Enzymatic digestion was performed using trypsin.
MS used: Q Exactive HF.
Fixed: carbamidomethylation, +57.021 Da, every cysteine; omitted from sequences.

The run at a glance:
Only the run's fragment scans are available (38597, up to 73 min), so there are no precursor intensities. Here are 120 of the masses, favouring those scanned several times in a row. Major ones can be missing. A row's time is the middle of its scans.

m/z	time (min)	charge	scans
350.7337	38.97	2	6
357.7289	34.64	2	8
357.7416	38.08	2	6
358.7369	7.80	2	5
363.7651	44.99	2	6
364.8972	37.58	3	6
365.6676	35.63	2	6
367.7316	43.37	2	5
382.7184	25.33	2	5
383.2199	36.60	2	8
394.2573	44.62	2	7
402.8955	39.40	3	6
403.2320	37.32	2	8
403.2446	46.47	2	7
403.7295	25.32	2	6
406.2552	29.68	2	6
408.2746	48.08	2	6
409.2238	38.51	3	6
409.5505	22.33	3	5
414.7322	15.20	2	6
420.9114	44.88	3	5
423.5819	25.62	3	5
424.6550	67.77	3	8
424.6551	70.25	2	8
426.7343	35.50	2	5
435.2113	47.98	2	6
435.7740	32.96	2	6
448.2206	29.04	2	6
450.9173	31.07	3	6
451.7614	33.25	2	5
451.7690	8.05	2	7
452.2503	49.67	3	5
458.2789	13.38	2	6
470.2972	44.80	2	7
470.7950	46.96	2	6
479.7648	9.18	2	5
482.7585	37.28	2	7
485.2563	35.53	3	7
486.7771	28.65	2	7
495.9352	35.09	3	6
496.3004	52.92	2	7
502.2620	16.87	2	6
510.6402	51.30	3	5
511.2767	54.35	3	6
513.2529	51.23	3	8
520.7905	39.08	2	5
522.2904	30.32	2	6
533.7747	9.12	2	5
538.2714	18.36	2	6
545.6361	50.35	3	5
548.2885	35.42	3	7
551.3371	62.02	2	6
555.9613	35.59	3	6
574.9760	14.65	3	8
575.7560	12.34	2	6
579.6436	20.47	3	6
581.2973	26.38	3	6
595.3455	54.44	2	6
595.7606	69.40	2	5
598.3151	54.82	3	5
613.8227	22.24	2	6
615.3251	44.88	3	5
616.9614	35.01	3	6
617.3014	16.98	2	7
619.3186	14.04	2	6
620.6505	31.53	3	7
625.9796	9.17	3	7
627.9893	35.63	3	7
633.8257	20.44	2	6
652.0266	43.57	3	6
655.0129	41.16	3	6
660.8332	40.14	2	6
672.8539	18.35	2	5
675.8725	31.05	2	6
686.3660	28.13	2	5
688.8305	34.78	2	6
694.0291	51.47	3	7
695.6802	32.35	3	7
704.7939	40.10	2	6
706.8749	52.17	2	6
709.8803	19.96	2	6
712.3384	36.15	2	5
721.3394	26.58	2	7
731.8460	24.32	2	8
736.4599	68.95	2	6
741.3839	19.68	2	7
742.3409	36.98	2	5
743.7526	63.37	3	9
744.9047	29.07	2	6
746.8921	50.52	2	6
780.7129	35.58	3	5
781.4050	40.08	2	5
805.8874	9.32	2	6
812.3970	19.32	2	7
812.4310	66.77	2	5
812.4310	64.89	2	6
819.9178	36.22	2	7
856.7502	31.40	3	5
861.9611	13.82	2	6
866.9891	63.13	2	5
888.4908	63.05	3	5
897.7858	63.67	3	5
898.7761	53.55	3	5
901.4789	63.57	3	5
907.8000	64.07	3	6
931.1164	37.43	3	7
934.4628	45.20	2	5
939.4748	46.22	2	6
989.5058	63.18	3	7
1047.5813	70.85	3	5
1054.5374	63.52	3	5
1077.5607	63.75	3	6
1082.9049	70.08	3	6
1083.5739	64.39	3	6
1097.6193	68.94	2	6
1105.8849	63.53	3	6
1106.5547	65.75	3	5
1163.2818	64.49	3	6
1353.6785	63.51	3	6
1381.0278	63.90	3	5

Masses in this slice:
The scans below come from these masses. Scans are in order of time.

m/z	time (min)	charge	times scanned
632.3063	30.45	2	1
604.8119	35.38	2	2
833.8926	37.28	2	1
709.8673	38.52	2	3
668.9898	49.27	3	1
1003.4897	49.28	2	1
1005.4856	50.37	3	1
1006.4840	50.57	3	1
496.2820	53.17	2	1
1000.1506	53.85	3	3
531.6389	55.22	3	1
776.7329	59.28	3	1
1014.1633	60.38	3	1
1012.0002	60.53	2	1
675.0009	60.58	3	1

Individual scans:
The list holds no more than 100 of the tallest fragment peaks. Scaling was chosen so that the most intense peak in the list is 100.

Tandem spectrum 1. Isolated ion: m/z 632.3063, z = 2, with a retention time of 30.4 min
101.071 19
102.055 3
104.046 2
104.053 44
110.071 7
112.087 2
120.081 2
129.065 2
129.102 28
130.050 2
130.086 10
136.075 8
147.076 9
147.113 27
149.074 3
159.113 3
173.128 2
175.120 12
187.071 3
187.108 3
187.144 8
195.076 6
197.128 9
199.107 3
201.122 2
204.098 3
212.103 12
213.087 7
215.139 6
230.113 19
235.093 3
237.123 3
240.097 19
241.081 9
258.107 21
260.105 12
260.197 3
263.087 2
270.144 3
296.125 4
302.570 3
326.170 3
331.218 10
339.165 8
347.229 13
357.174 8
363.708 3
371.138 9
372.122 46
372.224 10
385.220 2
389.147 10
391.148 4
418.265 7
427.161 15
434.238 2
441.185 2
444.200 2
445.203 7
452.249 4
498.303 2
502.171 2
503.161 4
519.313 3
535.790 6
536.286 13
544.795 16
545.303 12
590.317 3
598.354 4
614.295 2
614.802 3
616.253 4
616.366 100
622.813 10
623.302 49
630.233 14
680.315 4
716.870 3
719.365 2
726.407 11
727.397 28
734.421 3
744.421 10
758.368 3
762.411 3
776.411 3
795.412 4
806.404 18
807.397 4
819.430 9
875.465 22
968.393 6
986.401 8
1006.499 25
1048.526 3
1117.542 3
Assignments:
147.113: y1
260.197: y2
347.229: y3
418.265: y4
519.313: y5
616.366: y6
744.421: y7
875.465: y8
1006.499: y9
258.107: b2
389.147: b3
129.102: y1-H2O
130.086: y1-NH3
598.354: y6-H2O
726.407: y7-H2O
727.397: y7-NH3
363.708: y7-H2O²⁺
1117.542: y10-H2O
240.097: b2-H2O
241.081: b2-NH3
371.138: b3-H2O
372.122: b3-NH3
502.171: b4-H2O
503.161: b4-NH3
630.233: b5-H2O
986.401: b9-H2O
101.071: a1
230.113: a2
623.302: prec-H2O²⁺
173.128: internal SI-CO
199.107: internal PT
201.122: internal SI
235.093: internal MM-CO
260.105: internal MQ
263.087: internal MM
270.144: internal PTA
357.174: internal PTAS
391.148: internal MMQ
102.055: Imm-E
104.053: Imm-M
Peptide: QEMMQPTASIK [99%]

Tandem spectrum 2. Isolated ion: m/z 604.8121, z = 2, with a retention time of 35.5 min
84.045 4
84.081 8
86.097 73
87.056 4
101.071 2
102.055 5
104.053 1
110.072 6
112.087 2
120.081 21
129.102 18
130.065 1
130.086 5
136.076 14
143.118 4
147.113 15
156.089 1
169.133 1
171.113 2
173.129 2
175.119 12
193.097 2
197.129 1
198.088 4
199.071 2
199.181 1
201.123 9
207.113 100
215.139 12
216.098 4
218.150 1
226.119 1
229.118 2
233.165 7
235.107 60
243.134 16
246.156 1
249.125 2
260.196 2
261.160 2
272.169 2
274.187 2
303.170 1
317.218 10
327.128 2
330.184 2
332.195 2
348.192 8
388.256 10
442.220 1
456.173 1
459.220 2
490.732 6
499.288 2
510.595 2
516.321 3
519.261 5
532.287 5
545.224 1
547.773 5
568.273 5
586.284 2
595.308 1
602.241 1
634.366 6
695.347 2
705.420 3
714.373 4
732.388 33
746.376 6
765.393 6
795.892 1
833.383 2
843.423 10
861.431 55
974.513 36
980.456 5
Assignments: nothing assigned
Peptide: no confident match

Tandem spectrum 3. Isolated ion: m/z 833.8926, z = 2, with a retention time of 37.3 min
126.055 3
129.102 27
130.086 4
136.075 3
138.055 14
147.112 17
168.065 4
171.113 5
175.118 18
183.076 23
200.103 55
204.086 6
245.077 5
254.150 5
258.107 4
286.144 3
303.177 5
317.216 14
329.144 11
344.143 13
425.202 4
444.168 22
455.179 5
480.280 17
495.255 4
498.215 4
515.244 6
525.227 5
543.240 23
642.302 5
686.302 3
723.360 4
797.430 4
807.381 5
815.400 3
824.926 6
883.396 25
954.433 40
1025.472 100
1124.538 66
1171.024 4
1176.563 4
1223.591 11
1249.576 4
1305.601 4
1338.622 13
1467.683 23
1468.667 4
Assignments:
147.112: y1
317.216: y3
480.280: y4
723.360: y6
883.396: y7
954.433: y8
1025.472: y9
1124.538: y10
1223.591: y11
1338.622: y12
1467.683: y13
200.103: b2
329.144: b3
444.168: b4
543.240: b5
642.302: b6
129.102: y1-H2O
130.086: y1-NH3
183.076: b2-NH3
525.227: b5-H2O
515.244: a5
171.113: internal VA
245.077: internal ED
258.107: internal QE
344.143: internal EDV
136.075: Imm-Y
Peptide: AQEDVVAACNEYGIK [99%]

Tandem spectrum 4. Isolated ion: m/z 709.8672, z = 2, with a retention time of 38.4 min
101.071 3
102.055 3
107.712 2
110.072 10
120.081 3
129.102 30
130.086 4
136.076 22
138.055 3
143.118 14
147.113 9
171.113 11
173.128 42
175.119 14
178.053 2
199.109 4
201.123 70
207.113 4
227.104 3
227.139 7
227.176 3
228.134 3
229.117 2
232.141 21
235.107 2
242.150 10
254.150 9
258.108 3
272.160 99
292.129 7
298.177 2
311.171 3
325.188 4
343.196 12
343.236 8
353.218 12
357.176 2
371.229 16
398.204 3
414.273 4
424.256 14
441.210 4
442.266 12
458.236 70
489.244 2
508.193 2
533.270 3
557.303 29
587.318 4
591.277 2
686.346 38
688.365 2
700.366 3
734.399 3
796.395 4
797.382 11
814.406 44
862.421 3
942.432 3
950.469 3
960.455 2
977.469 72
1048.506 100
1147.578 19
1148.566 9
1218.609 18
Assignments:
175.119: y1
232.141: y2
458.236: y4
557.303: y5
686.346: y6
814.406: y7
977.469: y8
1048.506: y9
1147.578: y10
1218.609: y11
201.123: b2
272.160: b3
371.229: b4
442.266: b5
441.210: y4-NH3
796.395: y7-H2O
797.382: y7-NH3
254.150: b3-H2O
353.218: b4-H2O
424.256: b5-H2O
587.318: b6-H2O
173.128: a2
343.236: a4
414.273: a5
143.118: internal AV-CO
171.113: internal AV
199.109: internal PE-CO
207.113: internal AY-CO
227.104: internal PE
229.117: internal EV
235.107: internal AY
242.150: internal AVA
258.108: internal QE
292.129: internal YQ
357.176: internal QEV
101.071: Imm-Q
102.055: Imm-E
136.076: Imm-Y
Peptide: SLAVAYQEVPEGR [99%]

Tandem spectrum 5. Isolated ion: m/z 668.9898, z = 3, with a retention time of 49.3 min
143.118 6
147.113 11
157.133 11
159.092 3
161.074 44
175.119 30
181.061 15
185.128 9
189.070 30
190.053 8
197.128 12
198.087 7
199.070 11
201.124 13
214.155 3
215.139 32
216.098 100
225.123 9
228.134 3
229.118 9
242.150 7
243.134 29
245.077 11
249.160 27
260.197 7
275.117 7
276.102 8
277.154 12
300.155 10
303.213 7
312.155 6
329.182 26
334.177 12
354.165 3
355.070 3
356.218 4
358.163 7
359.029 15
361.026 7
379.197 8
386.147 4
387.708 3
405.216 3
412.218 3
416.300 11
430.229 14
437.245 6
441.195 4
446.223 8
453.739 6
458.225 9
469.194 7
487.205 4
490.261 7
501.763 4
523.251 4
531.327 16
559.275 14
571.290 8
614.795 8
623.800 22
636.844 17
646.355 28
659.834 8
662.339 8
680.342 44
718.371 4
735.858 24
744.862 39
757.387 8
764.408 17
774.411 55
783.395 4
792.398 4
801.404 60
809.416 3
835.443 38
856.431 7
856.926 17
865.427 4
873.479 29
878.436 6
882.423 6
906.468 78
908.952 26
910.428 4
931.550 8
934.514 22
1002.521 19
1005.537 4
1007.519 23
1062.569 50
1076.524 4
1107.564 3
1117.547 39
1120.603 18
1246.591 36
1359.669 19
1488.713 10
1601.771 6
Assignments:
175.119: y1
303.213: y2
416.300: y3
531.327: y4
646.355: y5
774.411: y6
387.708: y6²⁺
873.479: y7
437.245: y7²⁺
1002.521: y8
501.763: y8²⁺
1117.547: y9
559.275: y9²⁺
1246.591: y10
623.800: y10²⁺
1359.669: y11
680.342: y11²⁺
1488.713: y12
744.862: y12²⁺
801.404: y13²⁺
865.427: y14²⁺
908.952: y15²⁺
189.070: b2
276.102: b3
757.387: y6-NH3
379.197: y6-NH3²⁺
614.795: y10-H2O²⁺
735.858: y12-H2O²⁺
792.398: y13-H2O²⁺
856.431: y14-H2O²⁺
856.926: y14-NH3²⁺
386.147: b4-H2O
161.074: a2
198.087: internal SQ-H2O
201.124: internal EV-CO
214.155: internal QL-CO
215.139: internal LE-CO
216.098: internal SQ
225.123: internal LE-H2O
228.134: internal VQ
229.118: internal EV
242.150: internal QL
243.134: internal LE
245.077: internal ED
329.182: internal SQL
356.218: internal LEL
358.163: internal LED
458.225: internal SQLE
487.205: internal ELED
Peptide: GMSQLELEDEVQDDLKR [99%]

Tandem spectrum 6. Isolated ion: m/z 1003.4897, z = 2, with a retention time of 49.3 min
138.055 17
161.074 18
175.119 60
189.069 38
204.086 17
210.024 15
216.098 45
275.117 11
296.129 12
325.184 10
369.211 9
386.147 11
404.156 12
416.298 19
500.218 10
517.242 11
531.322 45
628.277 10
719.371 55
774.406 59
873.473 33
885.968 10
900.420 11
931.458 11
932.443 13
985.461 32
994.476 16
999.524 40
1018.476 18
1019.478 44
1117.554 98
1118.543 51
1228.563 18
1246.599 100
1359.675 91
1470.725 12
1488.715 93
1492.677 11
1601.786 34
Assignments:
175.119: y1
416.298: y3
531.322: y4
774.406: y6
873.473: y7
1117.554: y9
1246.599: y10
1359.675: y11
1488.715: y12
1601.786: y13
189.069: b2
404.156: b4
517.242: b5
1228.563: y10-H2O
1470.725: y12-H2O
900.420: y15-NH3²⁺
386.147: b4-H2O
500.218: b5-NH3
628.277: b6-H2O
161.074: a2
994.476: prec-NH3²⁺
216.098: internal SQ
Peptide: GMSQLELEDEVQDDLKR selected as M+1 [90%]

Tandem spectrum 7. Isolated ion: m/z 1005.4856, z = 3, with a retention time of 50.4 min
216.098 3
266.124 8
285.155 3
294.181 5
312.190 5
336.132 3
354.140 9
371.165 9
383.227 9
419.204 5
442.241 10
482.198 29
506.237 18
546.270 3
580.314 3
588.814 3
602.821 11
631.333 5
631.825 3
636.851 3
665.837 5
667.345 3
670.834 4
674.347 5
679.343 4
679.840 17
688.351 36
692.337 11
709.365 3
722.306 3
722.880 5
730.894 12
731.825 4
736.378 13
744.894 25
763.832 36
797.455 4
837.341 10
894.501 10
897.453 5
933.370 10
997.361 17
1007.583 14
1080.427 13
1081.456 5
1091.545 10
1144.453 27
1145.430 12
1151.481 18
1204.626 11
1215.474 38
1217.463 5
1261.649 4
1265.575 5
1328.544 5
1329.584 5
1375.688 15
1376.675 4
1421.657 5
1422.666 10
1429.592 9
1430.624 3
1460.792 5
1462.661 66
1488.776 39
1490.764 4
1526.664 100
Assignments:
419.204: y3
506.237: y4
722.306: y6
837.341: y7
997.361: y8
1144.453: y9
1215.474: y10
1328.544: y11
1429.592: y12
1526.664: y13
763.832: y13²⁺
354.140: b3
482.198: b4
692.337: b6
1091.545: b10
546.270: b10²⁺
1204.626: b11
602.821: b11²⁺
1261.649: b12
631.333: b12²⁺
1375.688: b13
688.351: b13²⁺
1488.776: b14
744.894: b14²⁺
442.241: y4-CH4SO
933.370: y8-CH4SO
1151.481: y10-CH4SO
1462.661: y13-CH4SO
336.132: b3-H2O
679.343: b13-H2O²⁺
679.840: b13-NH3²⁺
736.378: b14-NH3²⁺
266.124: internal HQ
285.155: internal LGN
294.181: internal IPT-H2O
312.190: internal IPT
383.227: internal PTIA
Peptide: TDHQPIKEAALGNIPTIAFCDTDSPM[Oxidation]R [99%]

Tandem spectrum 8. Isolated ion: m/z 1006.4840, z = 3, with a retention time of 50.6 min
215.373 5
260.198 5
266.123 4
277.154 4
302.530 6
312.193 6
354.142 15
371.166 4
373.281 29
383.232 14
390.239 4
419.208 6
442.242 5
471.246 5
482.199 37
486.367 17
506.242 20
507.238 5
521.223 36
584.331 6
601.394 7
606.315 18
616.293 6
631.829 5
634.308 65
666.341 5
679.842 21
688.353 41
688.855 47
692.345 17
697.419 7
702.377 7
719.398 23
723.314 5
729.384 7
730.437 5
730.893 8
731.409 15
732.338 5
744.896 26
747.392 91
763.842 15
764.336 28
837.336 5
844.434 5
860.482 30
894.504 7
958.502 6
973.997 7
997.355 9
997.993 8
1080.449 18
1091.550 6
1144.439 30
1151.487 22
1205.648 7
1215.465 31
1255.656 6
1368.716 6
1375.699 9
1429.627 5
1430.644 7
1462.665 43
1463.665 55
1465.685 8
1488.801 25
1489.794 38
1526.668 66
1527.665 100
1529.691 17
Assignments:
419.208: y3
506.242: y4
837.336: y7
997.355: y8
1144.439: y9
1215.465: y10
1429.627: y12
1526.668: y13
763.842: y13²⁺
354.142: b3
482.199: b4
692.345: b6
1091.550: b10
1375.699: b13
688.353: b13²⁺
1488.801: b14
744.896: b14²⁺
442.242: y4-CH4SO
1080.449: y9-CH4SO
1151.487: y10-CH4SO
1462.665: y13-CH4SO
679.842: b13-NH3²⁺
312.193: internal IPT
383.232: internal PTIA
688.855: b13²⁺+i
1463.665: y13-CH4SO+i
1489.794: b14+i
1527.665: y13+i
Peptide: TDHQPIKEAALGNIPTIAFCDTDSPM[Oxidation]R selected as M+3 [95%]

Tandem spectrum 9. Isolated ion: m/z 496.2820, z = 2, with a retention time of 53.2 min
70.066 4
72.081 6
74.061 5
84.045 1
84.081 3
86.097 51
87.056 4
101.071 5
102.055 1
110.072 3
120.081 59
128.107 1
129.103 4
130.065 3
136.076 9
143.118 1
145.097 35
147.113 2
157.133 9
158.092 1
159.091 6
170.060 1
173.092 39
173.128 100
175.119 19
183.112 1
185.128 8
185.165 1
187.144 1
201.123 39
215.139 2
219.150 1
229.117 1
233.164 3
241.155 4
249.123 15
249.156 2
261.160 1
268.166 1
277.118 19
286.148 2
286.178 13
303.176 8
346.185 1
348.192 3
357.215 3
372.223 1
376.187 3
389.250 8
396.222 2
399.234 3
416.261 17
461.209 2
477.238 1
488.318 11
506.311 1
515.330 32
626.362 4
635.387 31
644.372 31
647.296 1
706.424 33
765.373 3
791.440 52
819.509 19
Assignments:
175.119: y1
303.176: y2
416.261: y3
515.330: y4
644.372: y5
791.440: y6
396.222: y6²⁺
201.123: b2
348.192: b3
477.238: b4
158.092: y1-NH3
286.148: y2-NH3
399.234: y3-NH3
626.362: y5-H2O
183.112: b2-H2O
173.128: a2
229.117: internal EV
233.164: internal LF-CO
249.123: internal FE-CO
261.160: internal LF
277.118: internal FE
376.187: internal FEV
72.081: Imm-V
84.045: Imm-E-H2O
86.097: Imm-L/I
101.071: Imm-Q
102.055: Imm-E
120.081: Imm-F
Peptide: SLFEVLQR [99%]
Another precursor seems to contribute: TALAFVTLR/2 at m/z 496.30, with b2 173.092, b3 286.178, b4 357.215, y3 389.250, y4 488.318, y5 635.387, y6 706.424, y7 819.509

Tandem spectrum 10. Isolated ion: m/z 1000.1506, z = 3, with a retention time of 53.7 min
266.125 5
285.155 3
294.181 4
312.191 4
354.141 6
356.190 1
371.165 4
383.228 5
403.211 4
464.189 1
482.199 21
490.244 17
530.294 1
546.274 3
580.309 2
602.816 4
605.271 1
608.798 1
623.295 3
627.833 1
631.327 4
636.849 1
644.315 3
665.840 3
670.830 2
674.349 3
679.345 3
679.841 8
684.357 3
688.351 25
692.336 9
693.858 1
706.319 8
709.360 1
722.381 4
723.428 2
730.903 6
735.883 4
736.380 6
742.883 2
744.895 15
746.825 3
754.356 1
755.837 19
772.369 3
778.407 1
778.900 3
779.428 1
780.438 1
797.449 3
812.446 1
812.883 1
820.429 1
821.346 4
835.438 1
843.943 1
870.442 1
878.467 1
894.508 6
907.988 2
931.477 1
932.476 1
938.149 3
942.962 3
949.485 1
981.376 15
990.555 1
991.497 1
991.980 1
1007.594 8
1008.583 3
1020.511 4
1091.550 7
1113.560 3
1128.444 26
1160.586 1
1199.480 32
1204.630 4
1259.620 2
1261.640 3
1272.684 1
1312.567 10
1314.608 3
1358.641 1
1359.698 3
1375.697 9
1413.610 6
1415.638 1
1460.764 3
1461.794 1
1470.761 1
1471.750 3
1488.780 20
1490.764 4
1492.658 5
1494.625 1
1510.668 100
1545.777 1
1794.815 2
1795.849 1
Against scan 7, this peptide measures about 16.00 Da lighter. The peaks in common include that scan's b10²⁺, b11, b11²⁺, b12²⁺, b13, b13²⁺, b14 and b14²⁺. Moved by the same mass: that scan's y4 to 490.244, y7 to 821.346, y8 to 981.376, y9 to 1128.444, y10 to 1199.480.
Assignments:
403.211: y3
490.244: y4
605.271: y5
706.319: y6
821.346: y7
981.376: y8
1128.444: y9
1199.480: y10
1312.567: y11
1413.610: y12
1510.668: y13
755.837: y13²⁺
1794.815: y16
354.141: b3
482.199: b4
692.336: b6
820.429: b7
1020.511: b9
1091.550: b10
546.274: b10²⁺
1204.630: b11
602.816: b11²⁺
631.327: b12²⁺
1375.697: b13
688.351: b13²⁺
1488.780: b14
744.895: b14²⁺
843.943: b16²⁺
1492.658: y13-H2O
746.825: y13-H2O²⁺
464.189: b4-H2O
679.345: b13-H2O²⁺
679.841: b13-NH3²⁺
1470.761: b14-H2O
1471.750: b14-NH3
735.883: b14-H2O²⁺
736.380: b14-NH3²⁺
835.438: b16-NH3²⁺
266.125: internal HQ
285.155: internal LGN
294.181: internal IPT-H2O
312.191: internal IPT
356.190: internal ALGN
383.228: internal PTIA
530.294: internal PTIAF
Peptide: TDHQPIKEAALGNIPTIAFCDTDSPMR [99%]

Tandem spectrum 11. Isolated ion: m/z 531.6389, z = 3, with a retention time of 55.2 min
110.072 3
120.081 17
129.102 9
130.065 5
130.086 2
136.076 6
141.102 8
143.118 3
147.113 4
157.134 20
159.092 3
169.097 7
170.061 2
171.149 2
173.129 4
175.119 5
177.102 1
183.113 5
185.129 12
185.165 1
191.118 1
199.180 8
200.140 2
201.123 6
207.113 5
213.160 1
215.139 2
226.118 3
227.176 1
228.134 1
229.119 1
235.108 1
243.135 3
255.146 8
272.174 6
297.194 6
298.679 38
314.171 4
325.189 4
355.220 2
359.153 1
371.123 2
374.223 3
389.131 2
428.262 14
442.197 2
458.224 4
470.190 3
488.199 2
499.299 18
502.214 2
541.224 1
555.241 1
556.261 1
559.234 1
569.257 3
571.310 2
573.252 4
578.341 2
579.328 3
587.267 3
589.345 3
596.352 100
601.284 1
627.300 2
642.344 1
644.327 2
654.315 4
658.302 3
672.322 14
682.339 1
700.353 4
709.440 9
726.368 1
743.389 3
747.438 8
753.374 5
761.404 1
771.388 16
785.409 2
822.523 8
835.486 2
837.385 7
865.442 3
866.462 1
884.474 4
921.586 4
Assignments:
175.119: y1
272.174: y2
428.262: y4
499.299: y5
596.352: y6
298.679: y6²⁺
709.440: y7
355.220: y7²⁺
822.523: y8
921.586: y9
185.129: b2
314.171: b3
458.224: b5
573.252: b6
672.322: b7
771.388: b8
884.474: b9
255.146: y2-NH3
579.328: y6-NH3
555.241: b6-H2O
654.315: b7-H2O
753.374: b8-H2O
866.462: b9-H2O
157.134: a2
644.327: a7
743.389: a8
141.102: internal PA-CO
169.097: internal PA
185.165: internal VI-CO
199.180: internal II-CO
213.160: internal VI
215.139: internal LE-CO
226.118: internal PAG
227.176: internal II
228.134: internal AGV
243.135: internal LE
325.189: internal PAGV
389.131: internal EGSD
Peptide: ALEGSDVVIIPAGVPR [99%]

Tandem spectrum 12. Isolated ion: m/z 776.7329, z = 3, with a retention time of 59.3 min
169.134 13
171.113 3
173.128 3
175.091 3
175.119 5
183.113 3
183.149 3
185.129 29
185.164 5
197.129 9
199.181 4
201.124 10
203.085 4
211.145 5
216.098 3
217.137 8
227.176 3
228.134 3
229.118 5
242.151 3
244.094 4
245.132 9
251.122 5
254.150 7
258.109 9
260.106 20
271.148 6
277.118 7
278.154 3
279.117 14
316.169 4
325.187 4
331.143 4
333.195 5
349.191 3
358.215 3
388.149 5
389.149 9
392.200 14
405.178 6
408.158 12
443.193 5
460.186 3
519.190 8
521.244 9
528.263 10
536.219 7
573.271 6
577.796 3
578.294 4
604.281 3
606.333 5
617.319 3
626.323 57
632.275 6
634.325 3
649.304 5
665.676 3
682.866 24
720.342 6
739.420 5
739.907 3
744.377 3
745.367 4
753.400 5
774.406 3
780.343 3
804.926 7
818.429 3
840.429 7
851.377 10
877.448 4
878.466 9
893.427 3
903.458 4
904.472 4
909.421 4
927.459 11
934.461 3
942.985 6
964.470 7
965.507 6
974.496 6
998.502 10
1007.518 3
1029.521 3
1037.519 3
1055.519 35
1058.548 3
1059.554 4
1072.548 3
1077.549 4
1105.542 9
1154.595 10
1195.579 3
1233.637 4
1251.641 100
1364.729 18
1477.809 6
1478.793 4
Assignments:
278.154: y2
349.191: y3
606.333: y5
753.400: y6
840.429: y7
927.459: y8
998.502: y9
1055.519: y10
528.263: y10²⁺
1154.595: y11
577.796: y11²⁺
1251.641: y12
626.323: y12²⁺
1364.729: y13
682.866: y13²⁺
1477.809: y14
804.926: y15²⁺
878.466: y16²⁺
942.985: y17²⁺
1072.548: y19²⁺
185.129: b2
316.169: b3
573.271: b5
720.342: b6
851.377: b7
964.470: b8
1077.549: b9
1037.519: y10-H2O
1233.637: y12-H2O
617.319: y12-H2O²⁺
934.461: y17-NH3²⁺
169.134: internal PV-CO
175.091: internal AM-CO
183.149: internal LP-CO
197.129: internal PV
199.181: internal IL-CO
203.085: internal AM
211.145: internal LP
216.098: internal GAS
217.137: internal MI-CO
227.176: internal IL
228.134: internal VGA
245.132: internal MI
251.122: internal FM-CO
254.150: internal PVG
258.109: internal QE
260.106: internal MQ
277.118: internal EF
279.117: internal FM
325.187: internal PVGA
331.143: internal AMQ
358.215: internal MIL
389.149: internal MQE
392.200: internal FMI
405.178: internal QEF
408.158: internal EFM
460.186: internal AMQE
521.244: internal EFMI
536.219: internal MQEF
578.294: y11²⁺+i
Peptide: LAMQEFMILPVGASSFKEAMK [99%]

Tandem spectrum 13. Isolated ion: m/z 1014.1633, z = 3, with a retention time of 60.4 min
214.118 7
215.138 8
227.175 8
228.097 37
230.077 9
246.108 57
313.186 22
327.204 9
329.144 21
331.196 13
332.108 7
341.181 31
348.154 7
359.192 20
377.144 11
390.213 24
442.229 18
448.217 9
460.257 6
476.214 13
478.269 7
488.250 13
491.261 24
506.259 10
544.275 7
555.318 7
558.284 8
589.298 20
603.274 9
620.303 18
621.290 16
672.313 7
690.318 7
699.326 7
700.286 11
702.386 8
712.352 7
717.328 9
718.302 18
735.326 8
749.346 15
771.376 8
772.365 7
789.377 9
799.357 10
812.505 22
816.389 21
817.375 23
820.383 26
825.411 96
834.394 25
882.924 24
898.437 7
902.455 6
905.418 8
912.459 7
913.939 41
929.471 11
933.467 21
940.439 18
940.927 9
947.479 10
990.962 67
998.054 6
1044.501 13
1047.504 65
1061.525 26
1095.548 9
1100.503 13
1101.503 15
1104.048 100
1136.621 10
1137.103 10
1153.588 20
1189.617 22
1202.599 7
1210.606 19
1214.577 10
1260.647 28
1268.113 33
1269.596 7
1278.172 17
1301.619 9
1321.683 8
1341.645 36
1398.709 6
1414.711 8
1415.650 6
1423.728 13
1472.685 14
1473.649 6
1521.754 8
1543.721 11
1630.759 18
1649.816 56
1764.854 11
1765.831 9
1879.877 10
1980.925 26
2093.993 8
Assignments:
390.213: y3
491.261: y4
620.303: y5
749.346: y6
820.383: y7
933.467: y8
1061.525: y9
1189.617: y10
1260.647: y11
1423.728: y12
1649.816: y14
825.411: y14²⁺
1764.854: y15
882.924: y15²⁺
1879.877: y16
940.439: y16²⁺
1980.925: y17
990.962: y17²⁺
2093.993: y18
1047.504: y18²⁺
1104.048: y19²⁺
1153.588: y20²⁺
1210.606: y21²⁺
1268.113: y22²⁺
1341.645: y23²⁺
246.108: b3
359.192: b4
506.259: b5
621.290: b6
735.326: b7
834.394: b8
947.479: b9
1044.501: y9-NH3
228.097: b3-H2O
341.181: b4-H2O
488.250: b5-H2O
603.274: b6-H2O
717.328: b7-H2O
718.302: b7-NH3
816.389: b8-H2O
817.375: b8-NH3
929.471: b9-H2O
331.196: a4
478.269: a5
214.118: internal NV
215.138: internal TL
227.175: internal LI
230.077: internal DN
313.186: internal QLA
327.204: internal NVL
329.144: internal DNV
332.108: internal TDD
377.144: internal FDN
442.229: internal DNVL
476.214: internal FDNV
589.298: internal PEYAK
Peptide: SGTLFDNVLITDDPEYAKQLAEETWGK [99%]

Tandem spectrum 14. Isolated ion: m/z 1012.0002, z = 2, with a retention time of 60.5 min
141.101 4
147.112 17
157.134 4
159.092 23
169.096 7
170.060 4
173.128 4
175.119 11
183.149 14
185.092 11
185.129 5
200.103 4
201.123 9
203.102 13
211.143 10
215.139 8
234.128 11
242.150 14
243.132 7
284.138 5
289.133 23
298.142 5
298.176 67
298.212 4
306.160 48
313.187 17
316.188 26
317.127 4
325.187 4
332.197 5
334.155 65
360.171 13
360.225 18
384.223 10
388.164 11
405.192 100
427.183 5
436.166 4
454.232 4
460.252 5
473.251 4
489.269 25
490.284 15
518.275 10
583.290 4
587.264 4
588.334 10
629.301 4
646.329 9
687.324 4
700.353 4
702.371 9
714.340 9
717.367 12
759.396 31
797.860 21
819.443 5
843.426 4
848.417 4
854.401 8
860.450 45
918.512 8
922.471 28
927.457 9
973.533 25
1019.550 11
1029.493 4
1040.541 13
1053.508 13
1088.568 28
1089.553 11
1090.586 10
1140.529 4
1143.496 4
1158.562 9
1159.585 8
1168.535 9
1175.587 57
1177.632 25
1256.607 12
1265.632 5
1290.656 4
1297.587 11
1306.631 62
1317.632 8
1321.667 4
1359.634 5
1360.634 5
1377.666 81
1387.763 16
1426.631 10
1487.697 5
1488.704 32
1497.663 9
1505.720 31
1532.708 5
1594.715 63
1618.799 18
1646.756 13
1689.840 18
Assignments:
147.112: y1
360.225: y3
489.269: y4
588.334: y5
702.371: y6
759.396: y7
334.155: b2
405.192: b3
518.275: b4
646.329: b5
717.367: b6
1532.708: b14
1053.508: y10-NH3
629.301: b5-NH3
700.353: b6-NH3
306.160: a2
313.187: internal ALQ
332.197: internal FAL
384.223: internal ALQA
460.252: internal FALQ
159.092: Imm-W
Peptide: WFALQAM[Oxidation]SDVPGNVENVK selected as M+2 [85%]; WFALQAMSDVP[Oxidation]GNVENVK selected as M+2 [15%]
Same sequence; the site is what is uncertain.

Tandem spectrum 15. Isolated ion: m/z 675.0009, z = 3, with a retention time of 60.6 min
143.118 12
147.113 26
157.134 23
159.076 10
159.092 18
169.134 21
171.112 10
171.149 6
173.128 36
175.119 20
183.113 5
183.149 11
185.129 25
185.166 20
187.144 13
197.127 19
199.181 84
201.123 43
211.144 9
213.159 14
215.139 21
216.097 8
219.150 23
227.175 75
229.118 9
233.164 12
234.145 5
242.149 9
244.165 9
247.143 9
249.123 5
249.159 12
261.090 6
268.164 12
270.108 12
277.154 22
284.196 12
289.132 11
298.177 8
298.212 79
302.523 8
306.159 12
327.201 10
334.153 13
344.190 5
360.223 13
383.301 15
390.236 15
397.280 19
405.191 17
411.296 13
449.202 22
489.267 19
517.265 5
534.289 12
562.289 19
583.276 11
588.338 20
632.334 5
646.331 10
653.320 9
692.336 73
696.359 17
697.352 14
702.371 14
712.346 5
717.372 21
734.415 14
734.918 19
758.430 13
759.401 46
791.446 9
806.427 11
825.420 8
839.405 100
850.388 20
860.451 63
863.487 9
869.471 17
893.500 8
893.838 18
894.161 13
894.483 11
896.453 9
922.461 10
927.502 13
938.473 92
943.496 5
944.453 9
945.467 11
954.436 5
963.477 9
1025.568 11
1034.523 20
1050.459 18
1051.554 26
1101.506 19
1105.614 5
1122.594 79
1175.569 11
Assignments:
147.113: y1
360.223: y3
489.267: y4
588.338: y5
702.371: y6
759.401: y7
334.153: b2
405.191: b3
646.331: b5
717.372: b6
306.159: a2
159.092: Imm-W
Peptide: WFALQAM[Oxidation]SDVPGNVENVK selected as M+2 [65%]; WFALQAMSDVP[Oxidation]GNVENVK selected as M+2 [25%]
Same sequence; the site is what is uncertain.

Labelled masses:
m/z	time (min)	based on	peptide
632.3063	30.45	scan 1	QEMMQPTASIK
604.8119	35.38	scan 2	not assigned
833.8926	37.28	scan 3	AQEDVVAACNEYGIK
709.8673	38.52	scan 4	SLAVAYQEVPEGR
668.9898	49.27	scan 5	GMSQLELEDEVQDDLKR
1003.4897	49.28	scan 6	GMSQLELEDEVQDDLKR selected as M+1
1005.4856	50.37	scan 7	TDHQPIKEAALGNIPTIAFCDTDSPM[Oxidation]R
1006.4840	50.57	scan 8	TDHQPIKEAALGNIPTIAFCDTDSPM[Oxidation]R selected as M+3
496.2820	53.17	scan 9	SLFEVLQR
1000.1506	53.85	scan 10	TDHQPIKEAALGNIPTIAFCDTDSPMR
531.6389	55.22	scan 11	ALEGSDVVIIPAGVPR
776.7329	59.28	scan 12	LAMQEFMILPVGASSFKEAMK
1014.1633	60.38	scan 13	SGTLFDNVLITDDPEYAKQLAEETWGK
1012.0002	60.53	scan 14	WFALQAM[Oxidation]SDVPGNVENVK selected as M+2 (site uncertain)
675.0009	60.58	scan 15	WFALQAM[Oxidation]SDVPGNVENVK selected as M+2 (site uncertain)